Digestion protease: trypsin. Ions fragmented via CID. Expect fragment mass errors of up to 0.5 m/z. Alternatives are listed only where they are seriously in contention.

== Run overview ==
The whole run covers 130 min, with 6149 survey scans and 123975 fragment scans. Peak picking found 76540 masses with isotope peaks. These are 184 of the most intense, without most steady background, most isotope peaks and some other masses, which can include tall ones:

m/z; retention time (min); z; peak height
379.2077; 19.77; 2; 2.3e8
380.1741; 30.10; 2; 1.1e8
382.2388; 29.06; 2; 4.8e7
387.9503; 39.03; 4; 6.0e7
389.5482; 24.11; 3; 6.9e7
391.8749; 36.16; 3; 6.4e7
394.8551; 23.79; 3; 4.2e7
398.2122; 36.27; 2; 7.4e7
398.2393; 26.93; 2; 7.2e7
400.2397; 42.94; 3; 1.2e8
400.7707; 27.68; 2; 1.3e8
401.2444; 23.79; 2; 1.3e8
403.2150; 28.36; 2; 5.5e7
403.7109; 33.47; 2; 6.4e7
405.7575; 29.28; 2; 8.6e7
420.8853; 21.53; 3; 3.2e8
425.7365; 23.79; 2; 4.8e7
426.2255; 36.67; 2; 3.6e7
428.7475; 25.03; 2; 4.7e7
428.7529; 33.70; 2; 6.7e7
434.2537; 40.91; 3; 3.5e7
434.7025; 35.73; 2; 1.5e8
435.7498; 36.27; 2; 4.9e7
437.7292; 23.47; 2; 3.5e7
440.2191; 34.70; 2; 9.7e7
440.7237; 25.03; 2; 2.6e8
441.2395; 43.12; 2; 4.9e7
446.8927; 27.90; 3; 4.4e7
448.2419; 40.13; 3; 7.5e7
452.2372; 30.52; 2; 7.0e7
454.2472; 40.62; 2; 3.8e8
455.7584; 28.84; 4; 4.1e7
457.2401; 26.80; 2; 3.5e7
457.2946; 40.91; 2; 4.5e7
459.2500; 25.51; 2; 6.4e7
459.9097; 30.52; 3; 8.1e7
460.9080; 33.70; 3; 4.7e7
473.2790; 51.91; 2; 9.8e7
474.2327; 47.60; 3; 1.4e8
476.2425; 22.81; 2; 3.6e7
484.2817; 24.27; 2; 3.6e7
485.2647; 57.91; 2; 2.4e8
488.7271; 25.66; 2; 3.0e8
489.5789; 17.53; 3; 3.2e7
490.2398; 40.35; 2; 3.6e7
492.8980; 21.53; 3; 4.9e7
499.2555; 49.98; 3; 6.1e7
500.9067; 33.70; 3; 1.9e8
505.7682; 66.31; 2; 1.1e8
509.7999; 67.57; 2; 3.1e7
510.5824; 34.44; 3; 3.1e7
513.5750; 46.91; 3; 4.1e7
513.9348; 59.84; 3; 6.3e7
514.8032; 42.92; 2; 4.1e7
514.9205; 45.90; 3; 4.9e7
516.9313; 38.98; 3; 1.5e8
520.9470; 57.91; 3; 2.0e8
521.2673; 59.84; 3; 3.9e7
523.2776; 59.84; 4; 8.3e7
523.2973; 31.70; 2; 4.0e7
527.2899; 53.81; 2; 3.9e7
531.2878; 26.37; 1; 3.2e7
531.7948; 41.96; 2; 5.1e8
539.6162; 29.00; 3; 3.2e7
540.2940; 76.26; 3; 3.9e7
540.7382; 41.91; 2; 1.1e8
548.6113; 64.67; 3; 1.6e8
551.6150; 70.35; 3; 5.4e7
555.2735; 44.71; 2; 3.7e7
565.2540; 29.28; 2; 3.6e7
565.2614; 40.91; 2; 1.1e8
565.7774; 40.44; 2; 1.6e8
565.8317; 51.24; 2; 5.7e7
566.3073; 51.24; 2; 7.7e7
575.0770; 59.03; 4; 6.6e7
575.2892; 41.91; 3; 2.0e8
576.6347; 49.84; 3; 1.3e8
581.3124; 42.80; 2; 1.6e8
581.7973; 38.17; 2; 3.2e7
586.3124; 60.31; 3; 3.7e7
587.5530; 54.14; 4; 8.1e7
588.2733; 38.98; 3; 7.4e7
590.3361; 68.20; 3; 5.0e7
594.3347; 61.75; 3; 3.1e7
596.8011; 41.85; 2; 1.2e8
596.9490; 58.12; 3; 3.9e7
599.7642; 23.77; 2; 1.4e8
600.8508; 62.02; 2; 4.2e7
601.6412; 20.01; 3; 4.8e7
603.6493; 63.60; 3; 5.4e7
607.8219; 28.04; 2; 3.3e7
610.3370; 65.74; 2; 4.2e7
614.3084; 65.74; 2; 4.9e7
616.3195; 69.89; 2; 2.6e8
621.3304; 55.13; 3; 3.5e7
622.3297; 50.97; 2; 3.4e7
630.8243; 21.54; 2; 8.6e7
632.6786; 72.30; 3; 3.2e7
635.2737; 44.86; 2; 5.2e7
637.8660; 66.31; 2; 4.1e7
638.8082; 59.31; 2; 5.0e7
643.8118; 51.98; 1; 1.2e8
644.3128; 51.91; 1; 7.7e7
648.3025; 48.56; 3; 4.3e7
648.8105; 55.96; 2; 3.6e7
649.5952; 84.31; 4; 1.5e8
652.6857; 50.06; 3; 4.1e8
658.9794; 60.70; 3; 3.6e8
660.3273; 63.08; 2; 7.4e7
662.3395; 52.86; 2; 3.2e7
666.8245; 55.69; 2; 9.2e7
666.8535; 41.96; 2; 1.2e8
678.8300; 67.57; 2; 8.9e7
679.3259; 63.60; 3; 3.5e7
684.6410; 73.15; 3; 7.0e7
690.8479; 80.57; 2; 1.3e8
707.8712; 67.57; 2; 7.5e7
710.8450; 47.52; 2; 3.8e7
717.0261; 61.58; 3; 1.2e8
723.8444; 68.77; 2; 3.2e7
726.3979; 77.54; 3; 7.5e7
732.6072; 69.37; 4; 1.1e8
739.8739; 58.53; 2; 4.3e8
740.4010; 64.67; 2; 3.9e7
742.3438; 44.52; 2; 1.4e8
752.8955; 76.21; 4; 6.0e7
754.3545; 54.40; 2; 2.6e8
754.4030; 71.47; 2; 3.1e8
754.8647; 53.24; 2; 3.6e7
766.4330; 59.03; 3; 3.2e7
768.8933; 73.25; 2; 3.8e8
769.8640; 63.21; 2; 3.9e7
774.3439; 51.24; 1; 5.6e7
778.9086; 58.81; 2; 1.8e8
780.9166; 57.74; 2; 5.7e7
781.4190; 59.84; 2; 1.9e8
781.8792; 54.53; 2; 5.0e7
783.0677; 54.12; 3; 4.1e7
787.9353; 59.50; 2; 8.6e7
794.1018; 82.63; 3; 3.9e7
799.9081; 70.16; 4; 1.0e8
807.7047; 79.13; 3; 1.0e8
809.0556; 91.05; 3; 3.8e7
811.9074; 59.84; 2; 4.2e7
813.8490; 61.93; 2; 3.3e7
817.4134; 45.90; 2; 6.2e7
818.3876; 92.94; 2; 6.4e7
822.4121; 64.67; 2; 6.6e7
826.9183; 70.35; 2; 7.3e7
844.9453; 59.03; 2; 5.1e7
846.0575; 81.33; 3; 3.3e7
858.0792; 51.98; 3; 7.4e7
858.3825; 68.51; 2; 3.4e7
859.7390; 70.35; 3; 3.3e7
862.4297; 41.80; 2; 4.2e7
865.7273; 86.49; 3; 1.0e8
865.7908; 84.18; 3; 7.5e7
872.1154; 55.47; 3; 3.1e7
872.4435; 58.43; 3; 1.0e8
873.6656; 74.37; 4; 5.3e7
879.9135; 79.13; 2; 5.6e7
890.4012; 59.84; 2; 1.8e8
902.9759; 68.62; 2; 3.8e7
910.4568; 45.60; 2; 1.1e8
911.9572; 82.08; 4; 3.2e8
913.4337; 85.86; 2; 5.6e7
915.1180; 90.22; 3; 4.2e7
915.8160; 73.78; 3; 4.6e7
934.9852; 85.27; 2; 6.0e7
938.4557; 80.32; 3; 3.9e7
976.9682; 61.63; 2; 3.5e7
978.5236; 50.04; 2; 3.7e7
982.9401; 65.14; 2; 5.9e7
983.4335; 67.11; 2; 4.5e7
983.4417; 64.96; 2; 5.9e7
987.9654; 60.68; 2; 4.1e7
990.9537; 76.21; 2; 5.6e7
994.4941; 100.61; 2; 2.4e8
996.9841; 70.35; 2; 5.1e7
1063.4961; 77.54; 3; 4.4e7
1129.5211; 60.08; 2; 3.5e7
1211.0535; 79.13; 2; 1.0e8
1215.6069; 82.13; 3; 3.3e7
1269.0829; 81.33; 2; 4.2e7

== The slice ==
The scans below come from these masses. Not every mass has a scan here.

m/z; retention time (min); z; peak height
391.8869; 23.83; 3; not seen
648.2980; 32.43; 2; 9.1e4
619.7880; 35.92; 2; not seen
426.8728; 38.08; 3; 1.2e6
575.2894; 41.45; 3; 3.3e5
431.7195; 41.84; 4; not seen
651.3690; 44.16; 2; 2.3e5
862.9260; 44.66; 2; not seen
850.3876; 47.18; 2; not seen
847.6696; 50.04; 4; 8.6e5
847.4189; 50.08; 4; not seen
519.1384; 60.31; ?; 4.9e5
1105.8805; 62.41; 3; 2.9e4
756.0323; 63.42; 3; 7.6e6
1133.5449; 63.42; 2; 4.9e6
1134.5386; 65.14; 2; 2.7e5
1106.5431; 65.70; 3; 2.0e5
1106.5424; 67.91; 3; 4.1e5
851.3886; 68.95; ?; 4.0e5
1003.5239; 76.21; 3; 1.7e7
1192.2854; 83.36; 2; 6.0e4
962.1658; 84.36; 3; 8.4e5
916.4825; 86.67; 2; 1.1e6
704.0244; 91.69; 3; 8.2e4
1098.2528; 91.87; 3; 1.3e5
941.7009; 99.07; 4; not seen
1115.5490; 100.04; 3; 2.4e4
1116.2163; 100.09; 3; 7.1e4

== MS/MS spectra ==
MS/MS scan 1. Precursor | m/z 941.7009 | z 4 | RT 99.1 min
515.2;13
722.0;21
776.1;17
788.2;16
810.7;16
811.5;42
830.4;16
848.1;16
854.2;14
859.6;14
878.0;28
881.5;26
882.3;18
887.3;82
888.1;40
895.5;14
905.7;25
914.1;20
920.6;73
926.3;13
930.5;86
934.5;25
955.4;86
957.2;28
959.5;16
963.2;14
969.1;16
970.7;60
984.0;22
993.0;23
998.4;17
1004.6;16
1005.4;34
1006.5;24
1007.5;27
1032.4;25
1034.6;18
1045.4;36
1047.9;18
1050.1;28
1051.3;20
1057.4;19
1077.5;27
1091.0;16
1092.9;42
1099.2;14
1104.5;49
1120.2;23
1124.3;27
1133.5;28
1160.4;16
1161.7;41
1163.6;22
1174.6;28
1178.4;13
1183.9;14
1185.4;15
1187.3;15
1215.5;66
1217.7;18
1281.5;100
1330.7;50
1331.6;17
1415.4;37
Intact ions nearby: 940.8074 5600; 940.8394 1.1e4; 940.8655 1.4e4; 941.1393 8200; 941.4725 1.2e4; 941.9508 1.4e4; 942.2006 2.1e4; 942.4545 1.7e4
Potential peptides: {"DSYGASSPWC(+57.02)DYQLRPNFTIAMVVAPELFTAEK": 0.90}
Peaks accounted for: 1281.5 b22++; 1215.5 b21++; 1330.7 b23++; 1104.5 y10; 1005.4 y9; 1124.3 y20++; 934.5 y8; 1006.5 y9 M+1

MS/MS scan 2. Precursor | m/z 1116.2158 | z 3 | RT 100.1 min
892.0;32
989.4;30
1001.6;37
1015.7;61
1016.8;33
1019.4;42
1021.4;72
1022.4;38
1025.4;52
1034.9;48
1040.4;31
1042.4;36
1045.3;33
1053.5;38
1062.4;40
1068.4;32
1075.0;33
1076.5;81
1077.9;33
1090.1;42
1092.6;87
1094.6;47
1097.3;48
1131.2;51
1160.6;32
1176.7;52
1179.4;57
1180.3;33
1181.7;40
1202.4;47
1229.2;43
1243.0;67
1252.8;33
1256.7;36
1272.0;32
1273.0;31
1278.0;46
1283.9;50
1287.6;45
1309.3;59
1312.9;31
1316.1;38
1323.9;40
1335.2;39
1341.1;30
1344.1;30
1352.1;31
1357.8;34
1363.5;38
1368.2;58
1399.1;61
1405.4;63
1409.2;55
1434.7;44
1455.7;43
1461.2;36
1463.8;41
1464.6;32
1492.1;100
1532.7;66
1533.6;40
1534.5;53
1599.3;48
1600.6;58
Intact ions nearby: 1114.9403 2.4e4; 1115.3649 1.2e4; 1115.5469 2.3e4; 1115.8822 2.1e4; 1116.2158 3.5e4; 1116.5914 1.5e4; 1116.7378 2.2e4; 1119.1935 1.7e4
Potential peptides: unknown

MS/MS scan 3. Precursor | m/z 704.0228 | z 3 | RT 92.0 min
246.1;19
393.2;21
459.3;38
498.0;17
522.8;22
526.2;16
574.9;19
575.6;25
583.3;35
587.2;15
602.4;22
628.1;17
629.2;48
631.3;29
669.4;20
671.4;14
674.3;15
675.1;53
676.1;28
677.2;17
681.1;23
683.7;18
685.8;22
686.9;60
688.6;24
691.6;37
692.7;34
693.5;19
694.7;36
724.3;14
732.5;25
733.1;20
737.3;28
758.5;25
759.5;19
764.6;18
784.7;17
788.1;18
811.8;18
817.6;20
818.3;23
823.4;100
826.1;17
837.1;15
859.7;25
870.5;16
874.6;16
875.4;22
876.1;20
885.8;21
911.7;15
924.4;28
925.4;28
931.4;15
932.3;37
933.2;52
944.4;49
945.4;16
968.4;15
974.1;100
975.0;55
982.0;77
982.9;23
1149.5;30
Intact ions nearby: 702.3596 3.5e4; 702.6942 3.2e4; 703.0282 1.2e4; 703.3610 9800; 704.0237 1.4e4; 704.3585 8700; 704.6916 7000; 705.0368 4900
Potential peptides: {"YMNSGPVVAM(+15.99)VWEGLNVVK isolated at M+1": 0.25, "other": 0.75}
Peaks accounted for: 982.0 b18++; 944.4 y8; 629.2 y6; 459.3 y4; 932.3 b17++; 583.3 b11++; 631.3 y11++; 758.5 y7; 681.1 y12++; 246.1 y2; 826.1 b15++; 945.4 y8 M+1

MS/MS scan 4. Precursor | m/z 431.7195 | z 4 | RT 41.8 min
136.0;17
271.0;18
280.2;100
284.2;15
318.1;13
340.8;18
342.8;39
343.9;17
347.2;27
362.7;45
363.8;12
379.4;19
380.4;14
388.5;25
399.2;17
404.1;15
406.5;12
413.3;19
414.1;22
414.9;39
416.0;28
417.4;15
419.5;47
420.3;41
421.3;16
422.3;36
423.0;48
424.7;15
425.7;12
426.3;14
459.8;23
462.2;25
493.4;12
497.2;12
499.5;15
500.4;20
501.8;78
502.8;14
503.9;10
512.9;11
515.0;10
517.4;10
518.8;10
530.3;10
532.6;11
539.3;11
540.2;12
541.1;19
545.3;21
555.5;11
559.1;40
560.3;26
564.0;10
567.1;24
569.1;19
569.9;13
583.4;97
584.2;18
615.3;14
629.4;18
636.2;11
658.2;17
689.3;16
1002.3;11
Potential peptides: {"LNYKPQEEYPDLSK": 0.90}
Peaks accounted for: 280.2 y5++; 583.4 b9++; 501.8 b8++; 559.1 y5; 347.2 y3; 462.2 y4; 136.0 immonium Y; 689.3 b11++; 426.3 y7++; 1002.3 b8

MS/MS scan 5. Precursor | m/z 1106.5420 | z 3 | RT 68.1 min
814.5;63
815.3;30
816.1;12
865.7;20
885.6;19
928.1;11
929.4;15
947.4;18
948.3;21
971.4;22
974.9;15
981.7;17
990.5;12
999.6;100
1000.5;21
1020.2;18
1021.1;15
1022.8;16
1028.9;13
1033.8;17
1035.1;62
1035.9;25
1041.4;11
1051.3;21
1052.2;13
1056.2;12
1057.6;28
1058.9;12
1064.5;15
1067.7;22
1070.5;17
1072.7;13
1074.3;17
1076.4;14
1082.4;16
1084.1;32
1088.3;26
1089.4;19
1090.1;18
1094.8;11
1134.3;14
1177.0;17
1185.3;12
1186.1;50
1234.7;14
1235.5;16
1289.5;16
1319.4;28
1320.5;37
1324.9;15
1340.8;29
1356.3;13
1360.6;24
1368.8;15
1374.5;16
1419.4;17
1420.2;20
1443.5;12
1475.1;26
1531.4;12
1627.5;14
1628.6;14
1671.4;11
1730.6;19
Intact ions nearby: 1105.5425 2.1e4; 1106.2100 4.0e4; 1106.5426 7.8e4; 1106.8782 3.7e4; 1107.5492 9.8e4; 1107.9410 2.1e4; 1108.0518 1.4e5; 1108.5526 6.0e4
Potential peptides: {"VDHQTGPIVWGEPGTN(+0.98)GQHAFYQLIHQGTK isolated at M+1": 0.60, "VDHQTGPIVWGEPGTN(+0.98)GQ(+0.98)HAFYQLIHQGTK": 0.05, "other": 0.35}
Peaks accounted for (best match): 999.6 y18++; 814.5 y14++; 1035.1 y28+++; 947.4 b9; 1419.4 y26++; 1374.5 b25++; 1368.8 y25++; 1234.7 y10

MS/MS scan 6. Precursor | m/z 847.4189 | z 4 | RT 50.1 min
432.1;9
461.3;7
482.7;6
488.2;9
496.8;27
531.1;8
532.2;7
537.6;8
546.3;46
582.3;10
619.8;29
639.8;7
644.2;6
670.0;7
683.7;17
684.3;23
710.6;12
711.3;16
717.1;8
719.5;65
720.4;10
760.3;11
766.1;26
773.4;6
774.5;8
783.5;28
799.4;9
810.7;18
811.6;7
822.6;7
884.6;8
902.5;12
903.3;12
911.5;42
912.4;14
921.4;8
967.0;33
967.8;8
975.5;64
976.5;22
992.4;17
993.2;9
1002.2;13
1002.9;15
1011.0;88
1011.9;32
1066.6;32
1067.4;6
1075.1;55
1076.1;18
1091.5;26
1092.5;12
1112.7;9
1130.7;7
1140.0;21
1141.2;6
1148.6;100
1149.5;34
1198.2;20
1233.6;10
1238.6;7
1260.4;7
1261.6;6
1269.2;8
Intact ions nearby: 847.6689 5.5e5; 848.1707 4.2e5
Potential peptides: {"RLLGPQNAAAVFQAQNSDVQDSPQHNPEQAR": 0.90}
Peaks accounted for: 1148.6 y20++; 1011.0 y18++; 719.5 b14++; 975.5 y17++; 1075.1 y19++; 546.3 b11++; 911.5 y16++; 619.8 b12++; 783.5 b15++; 496.8 b10++; 766.1 y20+++; 1091.5 b11; 1198.2 y21++; 810.7 y14++; 683.7 b13++; 992.4 b10; 1092.5 b11 M+1; 1233.6 y22++; 993.2 b10 M+1; 1112.7 b21++; 717.1 y19+++; 1269.2 y23++; 774.5 b15-H2O++; 921.4 b9; 639.8 y11++; 1238.6 b12; 461.3 b9++

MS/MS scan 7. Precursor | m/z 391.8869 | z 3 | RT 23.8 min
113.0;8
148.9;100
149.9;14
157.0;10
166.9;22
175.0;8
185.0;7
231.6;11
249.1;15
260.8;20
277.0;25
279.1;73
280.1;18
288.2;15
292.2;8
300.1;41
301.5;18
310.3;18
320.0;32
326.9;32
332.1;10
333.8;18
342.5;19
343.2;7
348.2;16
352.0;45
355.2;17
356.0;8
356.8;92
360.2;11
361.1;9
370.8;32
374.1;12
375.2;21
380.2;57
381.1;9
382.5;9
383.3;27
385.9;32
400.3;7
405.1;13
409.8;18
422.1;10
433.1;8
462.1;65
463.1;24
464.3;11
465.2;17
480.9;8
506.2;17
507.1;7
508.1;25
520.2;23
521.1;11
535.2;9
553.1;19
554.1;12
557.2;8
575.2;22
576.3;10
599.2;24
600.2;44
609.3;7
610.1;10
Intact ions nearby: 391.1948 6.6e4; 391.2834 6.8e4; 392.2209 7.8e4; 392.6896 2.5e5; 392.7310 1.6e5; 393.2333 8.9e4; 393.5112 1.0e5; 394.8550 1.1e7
Potential peptides: {"KVQDQLSEVK": 0.95}
Peaks accounted for: 356.8 b6++; 462.1 y4; 352.0 y6++; 300.1 b5++; 385.9 parent-H2O+++; 463.1 y4 M+1; 599.2 b5; 575.2 y5; 375.2 y3; 409.8 y7++; 288.2 y5++; 576.3 y5 M+1; 557.2 y5-H2O; 400.3 b7++; 343.2 y6-H2O++

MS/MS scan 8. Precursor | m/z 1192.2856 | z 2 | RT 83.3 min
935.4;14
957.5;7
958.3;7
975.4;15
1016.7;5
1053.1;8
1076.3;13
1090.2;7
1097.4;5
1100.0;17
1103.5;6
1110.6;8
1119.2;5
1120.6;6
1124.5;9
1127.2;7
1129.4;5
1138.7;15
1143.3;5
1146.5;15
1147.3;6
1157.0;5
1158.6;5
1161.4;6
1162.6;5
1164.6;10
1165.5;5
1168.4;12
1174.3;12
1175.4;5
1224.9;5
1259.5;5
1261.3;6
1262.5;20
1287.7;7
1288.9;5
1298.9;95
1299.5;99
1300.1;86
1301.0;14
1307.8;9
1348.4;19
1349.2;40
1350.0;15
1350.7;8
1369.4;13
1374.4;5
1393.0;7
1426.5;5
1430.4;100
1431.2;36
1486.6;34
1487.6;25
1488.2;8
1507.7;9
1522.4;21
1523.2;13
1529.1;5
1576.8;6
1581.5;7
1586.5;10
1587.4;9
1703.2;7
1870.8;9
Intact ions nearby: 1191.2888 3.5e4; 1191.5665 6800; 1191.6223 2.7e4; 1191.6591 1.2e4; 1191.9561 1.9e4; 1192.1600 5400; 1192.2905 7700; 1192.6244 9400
Potential peptides: none found

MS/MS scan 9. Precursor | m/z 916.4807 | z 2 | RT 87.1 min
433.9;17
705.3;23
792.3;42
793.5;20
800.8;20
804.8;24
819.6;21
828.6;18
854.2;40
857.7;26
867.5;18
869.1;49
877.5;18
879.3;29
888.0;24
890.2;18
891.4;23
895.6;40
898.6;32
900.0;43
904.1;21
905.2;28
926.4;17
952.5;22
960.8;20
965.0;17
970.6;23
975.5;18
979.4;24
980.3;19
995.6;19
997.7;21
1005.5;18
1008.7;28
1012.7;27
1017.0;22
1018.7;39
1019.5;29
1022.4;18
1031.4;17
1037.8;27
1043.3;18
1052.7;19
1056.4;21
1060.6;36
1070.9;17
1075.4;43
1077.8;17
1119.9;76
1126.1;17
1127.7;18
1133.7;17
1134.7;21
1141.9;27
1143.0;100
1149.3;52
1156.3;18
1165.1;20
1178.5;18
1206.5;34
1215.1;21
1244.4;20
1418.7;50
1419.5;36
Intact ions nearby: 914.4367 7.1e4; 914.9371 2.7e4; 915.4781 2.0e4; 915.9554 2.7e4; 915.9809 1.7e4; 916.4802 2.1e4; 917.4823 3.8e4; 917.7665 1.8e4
Potential peptides: {"NIANPTAMLLSATNMLR isolated at M+1": 0.45, "other": 0.55}
Peaks accounted for: 1149.3 y10; 1418.7 y13; 792.3 y7; 1018.7 y9; 1419.5 y13 M+1; 1019.5 y9 M+1; 905.2 y8; 705.3 y6; 1022.4 b10-NH3; 926.4 b9

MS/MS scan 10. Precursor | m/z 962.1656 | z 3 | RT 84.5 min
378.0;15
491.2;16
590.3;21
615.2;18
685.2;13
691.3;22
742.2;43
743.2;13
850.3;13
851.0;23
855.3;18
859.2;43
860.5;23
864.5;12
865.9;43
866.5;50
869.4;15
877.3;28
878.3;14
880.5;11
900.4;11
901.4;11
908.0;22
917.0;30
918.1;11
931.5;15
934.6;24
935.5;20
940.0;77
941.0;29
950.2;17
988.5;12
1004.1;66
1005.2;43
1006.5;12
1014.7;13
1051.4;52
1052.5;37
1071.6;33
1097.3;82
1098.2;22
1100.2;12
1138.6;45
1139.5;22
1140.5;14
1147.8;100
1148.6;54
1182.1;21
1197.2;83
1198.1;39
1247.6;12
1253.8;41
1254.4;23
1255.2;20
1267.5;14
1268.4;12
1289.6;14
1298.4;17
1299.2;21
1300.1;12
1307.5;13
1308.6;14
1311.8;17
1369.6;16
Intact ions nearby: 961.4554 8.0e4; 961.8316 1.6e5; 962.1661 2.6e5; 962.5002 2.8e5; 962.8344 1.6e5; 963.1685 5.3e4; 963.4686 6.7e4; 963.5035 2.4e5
Potential peptides: {"DYVIVTWKPPNTTTESPVIGYFIDK isolated at M+1": 0.90}
Peaks accounted for: 1147.8 y20++; 1197.2 y21++; 1097.3 y19++; 940.0 y17++; 1004.1 y18++; 1051.4 y9; 1138.6 y10; 742.2 y6; 1253.8 y22++; 1052.5 y9 M+1; 1071.6 b19++; 917.0 b16++; 877.3 b7; 691.3 b6; 908.0 b16-H2O++; 1139.5 y10 M+1; 590.3 b5; 1255.2 b22++; 855.3 y7; 1311.8 b23++; 491.2 b4; 1369.6 b24++; 378.0 b3; 1267.5 y11; 878.3 b7 M+1; 743.2 y6 M+1; 685.2 y5; 864.5 b15-H2O++; 1100.2 b20++; 1268.4 y11 M+1

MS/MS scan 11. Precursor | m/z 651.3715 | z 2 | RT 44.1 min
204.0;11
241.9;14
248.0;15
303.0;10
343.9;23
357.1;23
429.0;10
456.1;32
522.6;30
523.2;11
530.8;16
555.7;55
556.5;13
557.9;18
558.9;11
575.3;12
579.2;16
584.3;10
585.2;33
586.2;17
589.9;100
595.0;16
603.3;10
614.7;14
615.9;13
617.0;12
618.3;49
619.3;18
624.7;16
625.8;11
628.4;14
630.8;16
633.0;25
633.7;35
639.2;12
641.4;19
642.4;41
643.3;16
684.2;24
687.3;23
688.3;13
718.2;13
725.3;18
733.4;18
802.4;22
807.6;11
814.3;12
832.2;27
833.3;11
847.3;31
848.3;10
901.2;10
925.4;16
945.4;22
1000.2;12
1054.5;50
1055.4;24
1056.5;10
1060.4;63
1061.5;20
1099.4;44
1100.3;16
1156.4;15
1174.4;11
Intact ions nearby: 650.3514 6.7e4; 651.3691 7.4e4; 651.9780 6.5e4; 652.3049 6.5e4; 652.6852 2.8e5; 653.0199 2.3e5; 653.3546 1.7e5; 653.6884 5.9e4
Potential peptides: {"LQDLVDKLQ(+0.98)TK": 0.99}
Peaks accounted for: 1060.4 y9; 1054.5 b9; 618.3 y5; 642.4 parent-H2O++; 684.2 b6; 1055.4 b9 M+1; 357.1 b3; 945.4 y8; 1061.5 y9 M+1; 619.3 y5 M+1; 733.4 y6; 925.4 b8; 530.8 y9++; 595.0 y10++; 248.0 y2; 241.9 b2; 814.3 y7-H2O

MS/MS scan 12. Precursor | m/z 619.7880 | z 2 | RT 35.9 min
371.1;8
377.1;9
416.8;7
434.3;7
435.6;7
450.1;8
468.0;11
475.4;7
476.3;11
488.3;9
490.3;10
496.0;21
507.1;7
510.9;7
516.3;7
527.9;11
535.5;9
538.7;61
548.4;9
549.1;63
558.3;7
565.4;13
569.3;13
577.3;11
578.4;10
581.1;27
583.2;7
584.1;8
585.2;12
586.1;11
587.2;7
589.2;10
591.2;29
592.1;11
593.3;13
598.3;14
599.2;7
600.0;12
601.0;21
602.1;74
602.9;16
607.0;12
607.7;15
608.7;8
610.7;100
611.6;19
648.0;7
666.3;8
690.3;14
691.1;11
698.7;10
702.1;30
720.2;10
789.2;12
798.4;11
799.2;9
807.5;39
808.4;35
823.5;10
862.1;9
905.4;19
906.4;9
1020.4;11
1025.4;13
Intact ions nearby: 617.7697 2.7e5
Potential peptides: {"SSCTAVVDVSDR": 0.45, "other": 0.55}
Peaks accounted for: 610.7 parent-H2O++; 549.1 b6; 591.2 y5; 690.3 y6; 789.2 y7; 476.3 y4; 592.1 y5 M+1; 862.1 b9; 377.1 y3; 450.1 b5; 648.0 b7

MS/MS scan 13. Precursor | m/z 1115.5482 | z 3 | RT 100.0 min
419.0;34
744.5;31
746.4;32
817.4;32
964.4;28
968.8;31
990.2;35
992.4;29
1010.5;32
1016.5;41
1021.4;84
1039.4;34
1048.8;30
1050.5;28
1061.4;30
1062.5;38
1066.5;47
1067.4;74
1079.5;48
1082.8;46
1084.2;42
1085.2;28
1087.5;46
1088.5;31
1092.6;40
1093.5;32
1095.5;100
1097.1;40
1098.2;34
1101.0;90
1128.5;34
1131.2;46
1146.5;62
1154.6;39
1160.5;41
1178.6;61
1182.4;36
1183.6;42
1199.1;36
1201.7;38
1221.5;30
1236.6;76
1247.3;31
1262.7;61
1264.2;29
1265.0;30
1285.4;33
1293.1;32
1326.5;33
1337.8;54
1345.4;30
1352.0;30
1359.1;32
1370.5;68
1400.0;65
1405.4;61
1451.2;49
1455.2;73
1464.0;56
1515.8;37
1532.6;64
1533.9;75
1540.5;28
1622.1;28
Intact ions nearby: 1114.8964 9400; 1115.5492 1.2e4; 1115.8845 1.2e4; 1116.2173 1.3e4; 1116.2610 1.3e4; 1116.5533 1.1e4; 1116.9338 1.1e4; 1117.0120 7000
Potential peptides: {"EALISSFLQGTSQAVSAQMSESAGFADLVGQSK": 0.90}
Peaks accounted for: 1021.4 y10; 1532.6 b15; 1178.6 y24++; 1464.0 b29++; 1092.6 y11; 419.0 y4; 817.4 y8; 746.4 y7; 1093.5 y11 M+1; 1265.0 b25++; 992.4 y20++; 964.4 y9

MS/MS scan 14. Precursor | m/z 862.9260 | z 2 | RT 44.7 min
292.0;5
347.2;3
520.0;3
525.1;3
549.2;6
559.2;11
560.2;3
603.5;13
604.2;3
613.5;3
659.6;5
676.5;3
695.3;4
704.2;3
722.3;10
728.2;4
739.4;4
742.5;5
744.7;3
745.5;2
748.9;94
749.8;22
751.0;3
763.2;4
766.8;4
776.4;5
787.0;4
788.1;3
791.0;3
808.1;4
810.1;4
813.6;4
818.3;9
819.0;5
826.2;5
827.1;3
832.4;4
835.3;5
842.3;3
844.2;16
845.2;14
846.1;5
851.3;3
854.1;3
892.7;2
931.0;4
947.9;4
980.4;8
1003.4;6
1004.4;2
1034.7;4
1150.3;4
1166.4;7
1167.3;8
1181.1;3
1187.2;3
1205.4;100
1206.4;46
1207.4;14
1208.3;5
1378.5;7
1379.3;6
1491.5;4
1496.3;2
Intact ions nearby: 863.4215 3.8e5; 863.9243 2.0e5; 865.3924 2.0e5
Potential peptides: {"LN(+0.98)YKPQEEYPDLSK": 0.65, "other": 0.35}
Peaks accounted for: 1205.4 y10; 748.9 y12++; 1206.4 y10 M+1; 603.5 y10++; 559.2 y5; 722.3 y6; 980.4 y8; 1378.5 b11; 1166.4 b9; 1003.4 b8; 1491.5 b12; 728.2 b6-NH3; 851.3 y7; 347.2 y3; 560.2 y5 M+1; 1004.4 b8 M+1

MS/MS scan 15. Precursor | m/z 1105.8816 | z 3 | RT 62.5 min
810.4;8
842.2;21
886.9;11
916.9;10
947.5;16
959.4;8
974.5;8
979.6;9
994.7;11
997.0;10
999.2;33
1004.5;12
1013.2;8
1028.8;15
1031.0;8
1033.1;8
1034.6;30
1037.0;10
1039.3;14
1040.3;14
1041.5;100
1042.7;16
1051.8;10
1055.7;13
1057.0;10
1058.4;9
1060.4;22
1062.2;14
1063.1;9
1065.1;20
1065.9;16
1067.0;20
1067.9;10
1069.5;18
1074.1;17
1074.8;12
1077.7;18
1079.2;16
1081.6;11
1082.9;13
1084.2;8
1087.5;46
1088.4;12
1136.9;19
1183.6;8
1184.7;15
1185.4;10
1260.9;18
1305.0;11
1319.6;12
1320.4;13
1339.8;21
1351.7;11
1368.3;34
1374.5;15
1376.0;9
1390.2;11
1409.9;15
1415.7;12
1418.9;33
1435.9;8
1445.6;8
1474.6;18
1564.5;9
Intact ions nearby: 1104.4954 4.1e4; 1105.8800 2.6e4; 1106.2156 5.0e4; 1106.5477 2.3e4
Potential peptides: {"VDHQTGPIVWGEPGTNGQHAFYQLIHQGTK": 0.90}
Peaks accounted for: 1041.5 b20++; 1087.5 y9; 1368.3 y25++; 999.2 y18++; 1418.9 y26++; 1339.8 y24++; 1069.5 y9-H2O; 947.5 b9; 1088.4 y9 M+1; 1319.6 b12; 1185.4 y21++

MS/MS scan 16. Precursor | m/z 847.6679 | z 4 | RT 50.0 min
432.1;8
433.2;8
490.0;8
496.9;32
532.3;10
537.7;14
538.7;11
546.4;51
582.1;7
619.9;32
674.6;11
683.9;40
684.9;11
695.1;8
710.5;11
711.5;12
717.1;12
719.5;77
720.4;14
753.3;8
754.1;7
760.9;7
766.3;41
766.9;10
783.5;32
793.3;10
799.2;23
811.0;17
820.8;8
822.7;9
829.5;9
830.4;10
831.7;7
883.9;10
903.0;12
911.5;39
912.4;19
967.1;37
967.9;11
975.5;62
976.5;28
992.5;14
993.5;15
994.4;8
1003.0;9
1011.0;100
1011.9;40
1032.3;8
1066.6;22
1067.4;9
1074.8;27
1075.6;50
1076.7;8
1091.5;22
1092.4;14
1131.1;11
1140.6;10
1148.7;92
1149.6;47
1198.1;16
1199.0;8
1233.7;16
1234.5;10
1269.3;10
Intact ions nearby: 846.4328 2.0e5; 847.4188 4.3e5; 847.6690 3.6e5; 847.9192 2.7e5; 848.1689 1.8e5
Potential peptides: {"RLLGPQNAAAVFQAQNSDVQDSPQHNPEQAR isolated at M+1": 0.90}
Peaks accounted for: 1011.0 y18++; 1148.7 y20++; 719.5 b14++; 975.5 y17++; 546.4 b11++; 766.3 y20+++; 683.9 b13++; 911.5 y16++; 496.9 b10++; 619.9 b12++; 783.5 b15++; 799.2 y21+++; 1091.5 b11; 811.0 y14++; 1233.7 y22++; 1198.1 y21++; 1092.4 b11 M+1; 992.5 b10; 674.6 y18+++; 883.9 b17++; 1269.3 y23++; 753.3 y13++; 831.7 b16-H2O++

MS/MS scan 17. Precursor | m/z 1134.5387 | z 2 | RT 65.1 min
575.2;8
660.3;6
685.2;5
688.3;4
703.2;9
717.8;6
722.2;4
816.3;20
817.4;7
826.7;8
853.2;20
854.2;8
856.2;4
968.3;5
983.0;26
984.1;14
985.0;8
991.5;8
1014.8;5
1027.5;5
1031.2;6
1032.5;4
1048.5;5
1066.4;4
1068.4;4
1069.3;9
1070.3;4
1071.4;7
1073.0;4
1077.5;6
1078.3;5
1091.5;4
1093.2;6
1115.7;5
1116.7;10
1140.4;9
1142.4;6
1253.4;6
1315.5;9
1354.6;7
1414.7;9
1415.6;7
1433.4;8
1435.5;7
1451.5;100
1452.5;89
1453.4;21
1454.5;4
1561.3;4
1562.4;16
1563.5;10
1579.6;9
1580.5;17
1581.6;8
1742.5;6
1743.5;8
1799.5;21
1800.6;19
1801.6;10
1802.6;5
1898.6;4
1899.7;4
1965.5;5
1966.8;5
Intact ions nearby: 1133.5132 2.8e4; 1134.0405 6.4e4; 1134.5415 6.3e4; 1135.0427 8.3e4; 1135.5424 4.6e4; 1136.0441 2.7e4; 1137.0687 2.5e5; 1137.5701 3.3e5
Potential peptides: {"IPSAVGYQPTLATDMGTMQ(+0.98)ER isolated at M+1": 0.90}
Peaks accounted for: 1451.5 y13; 1452.5 y13 M+1; 1799.5 y16; 816.3 b8; 853.2 y7; 1800.6 y16 M+1; 1579.6 y14; 1414.7 b14; 1069.3 y9; 1140.4 y10; 1433.4 y13-H2O; 854.2 y7 M+1; 1743.5 y15 M+1; 817.4 b8 M+1; 1354.6 y12; 1415.6 b14 M+1; 1742.5 y15; 1077.5 y20++; 1253.4 y11; 660.3 a7; 968.3 y8; 1070.3 y9 M+1; 1068.4 y20-H2O++; 722.2 y6; 688.3 b7

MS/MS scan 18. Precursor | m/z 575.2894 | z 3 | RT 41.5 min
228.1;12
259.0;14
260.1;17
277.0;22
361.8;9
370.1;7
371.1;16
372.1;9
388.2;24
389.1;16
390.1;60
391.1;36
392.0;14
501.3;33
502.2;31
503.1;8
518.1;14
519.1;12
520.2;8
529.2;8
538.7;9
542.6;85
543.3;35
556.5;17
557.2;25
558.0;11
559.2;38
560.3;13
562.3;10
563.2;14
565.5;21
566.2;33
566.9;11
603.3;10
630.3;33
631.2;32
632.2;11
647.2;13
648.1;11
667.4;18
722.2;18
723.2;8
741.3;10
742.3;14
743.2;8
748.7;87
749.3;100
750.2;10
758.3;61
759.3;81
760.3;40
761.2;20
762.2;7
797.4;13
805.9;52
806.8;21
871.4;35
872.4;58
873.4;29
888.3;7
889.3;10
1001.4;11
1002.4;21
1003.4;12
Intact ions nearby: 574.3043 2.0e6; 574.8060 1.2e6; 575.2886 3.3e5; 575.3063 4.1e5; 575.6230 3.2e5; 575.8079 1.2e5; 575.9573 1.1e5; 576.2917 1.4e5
Potential peptides: {"LNYKPQEEYPDLSK": 0.99}
Peaks accounted for: 749.3 y12++; 805.9 y13++; 559.2 y5; 1002.4 b8; 722.2 y6; 667.4 y11++; 260.1 b4++; 560.3 y5 M+1; 228.1 b2; 1003.4 b8 M+1; 603.3 y10++; 361.8 y6++; 723.2 y6 M+1

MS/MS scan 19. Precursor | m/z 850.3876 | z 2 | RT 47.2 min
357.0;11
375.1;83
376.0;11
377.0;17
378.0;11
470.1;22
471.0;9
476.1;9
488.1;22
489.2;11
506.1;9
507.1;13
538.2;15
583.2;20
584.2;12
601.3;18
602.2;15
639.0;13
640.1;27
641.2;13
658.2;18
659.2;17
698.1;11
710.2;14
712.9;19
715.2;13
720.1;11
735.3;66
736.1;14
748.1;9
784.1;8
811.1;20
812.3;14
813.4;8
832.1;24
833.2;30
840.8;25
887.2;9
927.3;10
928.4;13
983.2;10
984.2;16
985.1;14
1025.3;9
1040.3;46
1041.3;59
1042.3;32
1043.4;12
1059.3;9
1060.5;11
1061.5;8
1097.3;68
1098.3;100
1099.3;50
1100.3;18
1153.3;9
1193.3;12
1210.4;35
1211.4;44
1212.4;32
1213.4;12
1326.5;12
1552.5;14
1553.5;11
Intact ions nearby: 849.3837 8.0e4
Potential peptides: not identified

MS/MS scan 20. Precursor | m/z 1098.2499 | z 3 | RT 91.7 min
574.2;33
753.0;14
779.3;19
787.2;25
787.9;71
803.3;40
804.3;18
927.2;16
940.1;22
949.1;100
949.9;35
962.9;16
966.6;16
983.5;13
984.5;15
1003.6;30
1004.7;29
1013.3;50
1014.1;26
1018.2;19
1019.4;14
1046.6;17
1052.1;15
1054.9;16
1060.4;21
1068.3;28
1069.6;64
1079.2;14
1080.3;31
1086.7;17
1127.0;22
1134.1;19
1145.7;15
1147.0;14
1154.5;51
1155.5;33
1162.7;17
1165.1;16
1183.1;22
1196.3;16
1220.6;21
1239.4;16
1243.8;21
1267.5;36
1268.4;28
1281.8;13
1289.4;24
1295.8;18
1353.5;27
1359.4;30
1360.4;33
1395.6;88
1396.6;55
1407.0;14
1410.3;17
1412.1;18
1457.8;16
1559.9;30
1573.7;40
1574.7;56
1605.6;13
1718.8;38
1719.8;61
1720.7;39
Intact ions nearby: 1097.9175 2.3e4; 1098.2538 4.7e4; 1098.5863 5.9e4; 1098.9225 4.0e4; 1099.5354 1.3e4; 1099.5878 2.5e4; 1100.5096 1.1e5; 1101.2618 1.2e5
Potential peptides: {"VAEEVADGGVGGILQPLIPLESGSSLTQTLNAR isolated at M+1": 0.85, "other": 0.15}
Peaks accounted for: 949.1 y18++; 1395.6 b15; 1069.6 y20++; 1396.6 b15 M+1; 1154.5 y22++ or b13; 1013.3 y19++; 803.3 y7; 1573.7 y15; 1718.8 b18; 1267.5 b14; 574.2 y5; 1003.6 y9; 1359.4 b28++; 1268.4 b14 M+1; 1183.1 y23++; 940.1 y18-H2O++; 1060.4 y20-H2O++; 1295.8 b27++; 804.3 y7 M+1; 1410.3 b29++; 1457.8 b30-H2O++; 984.5 b11

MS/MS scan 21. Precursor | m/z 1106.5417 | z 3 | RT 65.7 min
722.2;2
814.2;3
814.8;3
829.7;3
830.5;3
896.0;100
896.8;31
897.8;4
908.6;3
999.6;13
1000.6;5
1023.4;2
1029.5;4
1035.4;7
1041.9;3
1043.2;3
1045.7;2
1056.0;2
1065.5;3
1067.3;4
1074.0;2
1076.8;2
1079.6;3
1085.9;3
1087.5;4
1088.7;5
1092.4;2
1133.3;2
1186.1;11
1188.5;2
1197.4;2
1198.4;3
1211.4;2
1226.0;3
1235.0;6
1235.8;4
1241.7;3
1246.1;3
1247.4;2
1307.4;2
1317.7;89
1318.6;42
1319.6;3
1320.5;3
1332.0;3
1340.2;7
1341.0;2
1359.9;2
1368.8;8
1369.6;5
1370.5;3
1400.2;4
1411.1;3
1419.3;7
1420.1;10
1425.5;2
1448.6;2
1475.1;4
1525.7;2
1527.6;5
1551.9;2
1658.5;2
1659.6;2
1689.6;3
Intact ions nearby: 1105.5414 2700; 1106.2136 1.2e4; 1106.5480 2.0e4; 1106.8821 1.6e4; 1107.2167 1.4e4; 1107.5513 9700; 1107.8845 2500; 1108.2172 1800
Potential peptides: {"VDHQTGPIVWGEPGTN(+0.98)GQHAFYQLIHQGTK isolated at M+1": 0.75, "VDHQTGPIVWGEPGTNGQHAFYQ(+0.98)LIHQGTK isolated at M+1": 0.10, "other": 0.15}
Peaks accounted for (best match): 1317.7 b24++; 999.6 y18++; 1368.8 y25++; 1340.2 y24++; 1419.3 y26++; 1087.5 y9; 1689.6 b16; 1041.9 b20++

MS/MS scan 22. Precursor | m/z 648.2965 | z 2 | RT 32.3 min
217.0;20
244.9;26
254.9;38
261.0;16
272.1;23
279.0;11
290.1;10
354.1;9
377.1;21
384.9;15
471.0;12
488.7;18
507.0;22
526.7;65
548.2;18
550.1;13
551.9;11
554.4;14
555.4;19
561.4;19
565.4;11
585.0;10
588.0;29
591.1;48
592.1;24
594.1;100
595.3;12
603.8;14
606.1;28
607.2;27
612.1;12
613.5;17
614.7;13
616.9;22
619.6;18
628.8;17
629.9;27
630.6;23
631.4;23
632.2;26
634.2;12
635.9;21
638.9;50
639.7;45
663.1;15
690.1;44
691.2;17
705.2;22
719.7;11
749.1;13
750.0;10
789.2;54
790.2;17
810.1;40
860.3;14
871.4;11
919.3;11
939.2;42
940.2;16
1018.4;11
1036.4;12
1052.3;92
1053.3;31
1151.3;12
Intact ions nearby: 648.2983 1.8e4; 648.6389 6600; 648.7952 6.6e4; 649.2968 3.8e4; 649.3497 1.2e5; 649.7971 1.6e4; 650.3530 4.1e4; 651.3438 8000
Potential peptides: {"SSC(+57.02)TAVVDVSDR": 0.99}
Peaks accounted for: 789.2 y7; 638.9 parent-H2O++; 591.1 y5; 690.1 y6; 588.0 b6-H2O; 606.1 b6; 592.1 y5 M+1; 507.0 b5; 705.2 b7; 377.1 y3; 691.2 y6 M+1; 790.2 y7 M+1; 860.3 y8; 919.3 b9; 290.1 y2

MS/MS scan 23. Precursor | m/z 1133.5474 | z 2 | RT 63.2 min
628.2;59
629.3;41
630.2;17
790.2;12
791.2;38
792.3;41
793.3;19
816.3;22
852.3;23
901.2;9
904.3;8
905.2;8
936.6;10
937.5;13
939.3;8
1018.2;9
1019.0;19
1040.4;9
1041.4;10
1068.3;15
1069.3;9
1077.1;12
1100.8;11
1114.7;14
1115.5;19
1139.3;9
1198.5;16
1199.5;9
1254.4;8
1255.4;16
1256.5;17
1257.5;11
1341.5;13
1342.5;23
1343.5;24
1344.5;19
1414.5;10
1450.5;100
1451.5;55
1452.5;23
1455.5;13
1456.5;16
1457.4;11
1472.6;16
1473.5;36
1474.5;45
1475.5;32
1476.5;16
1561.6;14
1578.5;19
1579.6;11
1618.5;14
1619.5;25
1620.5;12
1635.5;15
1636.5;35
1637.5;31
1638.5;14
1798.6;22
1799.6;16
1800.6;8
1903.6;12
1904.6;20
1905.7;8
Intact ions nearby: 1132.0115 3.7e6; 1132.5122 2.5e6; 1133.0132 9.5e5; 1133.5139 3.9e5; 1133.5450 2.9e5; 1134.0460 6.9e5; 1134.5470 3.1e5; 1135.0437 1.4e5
Potential peptides: {"IPSAVGYQPTLATDMGTMQER": 0.90}
Peaks accounted for: 1450.5 y13; 1451.5 y13 M+1; 852.3 y7; 1798.6 y16; 816.3 b8; 1578.5 y14; 1799.6 y16 M+1; 1198.5 b12; 1068.3 y9; 1561.6 y14-NH3; 1077.1 y20++; 1579.6 y14 M+1; 1414.5 b14; 1069.3 y9 M+1; 1199.5 b12 M+1; 1139.3 y10

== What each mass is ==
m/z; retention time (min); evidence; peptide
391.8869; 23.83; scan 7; KVQDQLSEVK
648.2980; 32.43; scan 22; SSC(+57.02)TAVVDVSDR
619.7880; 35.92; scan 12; SSCTAVVDVSDR (only a guess)
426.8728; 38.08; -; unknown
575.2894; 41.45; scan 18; LNYKPQEEYPDLSK
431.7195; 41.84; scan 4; LNYKPQEEYPDLSK
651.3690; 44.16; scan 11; LQDLVDKLQ(+0.98)TK
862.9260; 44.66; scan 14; LN(+0.98)YKPQEEYPDLSK (uncertain)
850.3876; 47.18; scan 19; unknown
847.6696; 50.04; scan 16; RLLGPQNAAAVFQAQNSDVQDSPQHNPEQAR isolated at M+1
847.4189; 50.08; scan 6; RLLGPQNAAAVFQAQNSDVQDSPQHNPEQAR
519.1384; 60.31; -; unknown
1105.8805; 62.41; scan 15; VDHQTGPIVWGEPGTNGQHAFYQLIHQGTK
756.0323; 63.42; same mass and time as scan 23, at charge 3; IPSAVGYQPTLATDMGTMQER
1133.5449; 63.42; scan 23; IPSAVGYQPTLATDMGTMQER
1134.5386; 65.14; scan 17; IPSAVGYQPTLATDMGTMQ(+0.98)ER isolated at M+1
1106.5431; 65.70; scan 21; VDHQTGPIVWGEPGTN(+0.98)GQHAFYQLIHQGTK isolated at M+1 (uncertain)
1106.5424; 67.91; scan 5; VDHQTGPIVWGEPGTN(+0.98)GQHAFYQLIHQGTK isolated at M+1 (uncertain)
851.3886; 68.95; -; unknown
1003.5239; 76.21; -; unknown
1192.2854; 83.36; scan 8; unknown
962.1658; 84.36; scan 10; DYVIVTWKPPNTTTESPVIGYFIDK isolated at M+1
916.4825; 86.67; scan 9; NIANPTAMLLSATNMLR isolated at M+1 (only a guess)
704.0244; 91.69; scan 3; YMNSGPVVAM(+15.99)VWEGLNVVK isolated at M+1 (only a guess)
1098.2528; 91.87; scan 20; VAEEVADGGVGGILQPLIPLESGSSLTQTLNAR isolated at M+1
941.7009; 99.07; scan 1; DSYGASSPWC(+57.02)DYQLRPNFTIAMVVAPELFTAEK
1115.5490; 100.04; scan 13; EALISSFLQGTSQAVSAQMSESAGFADLVGQSK
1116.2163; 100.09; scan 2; unknown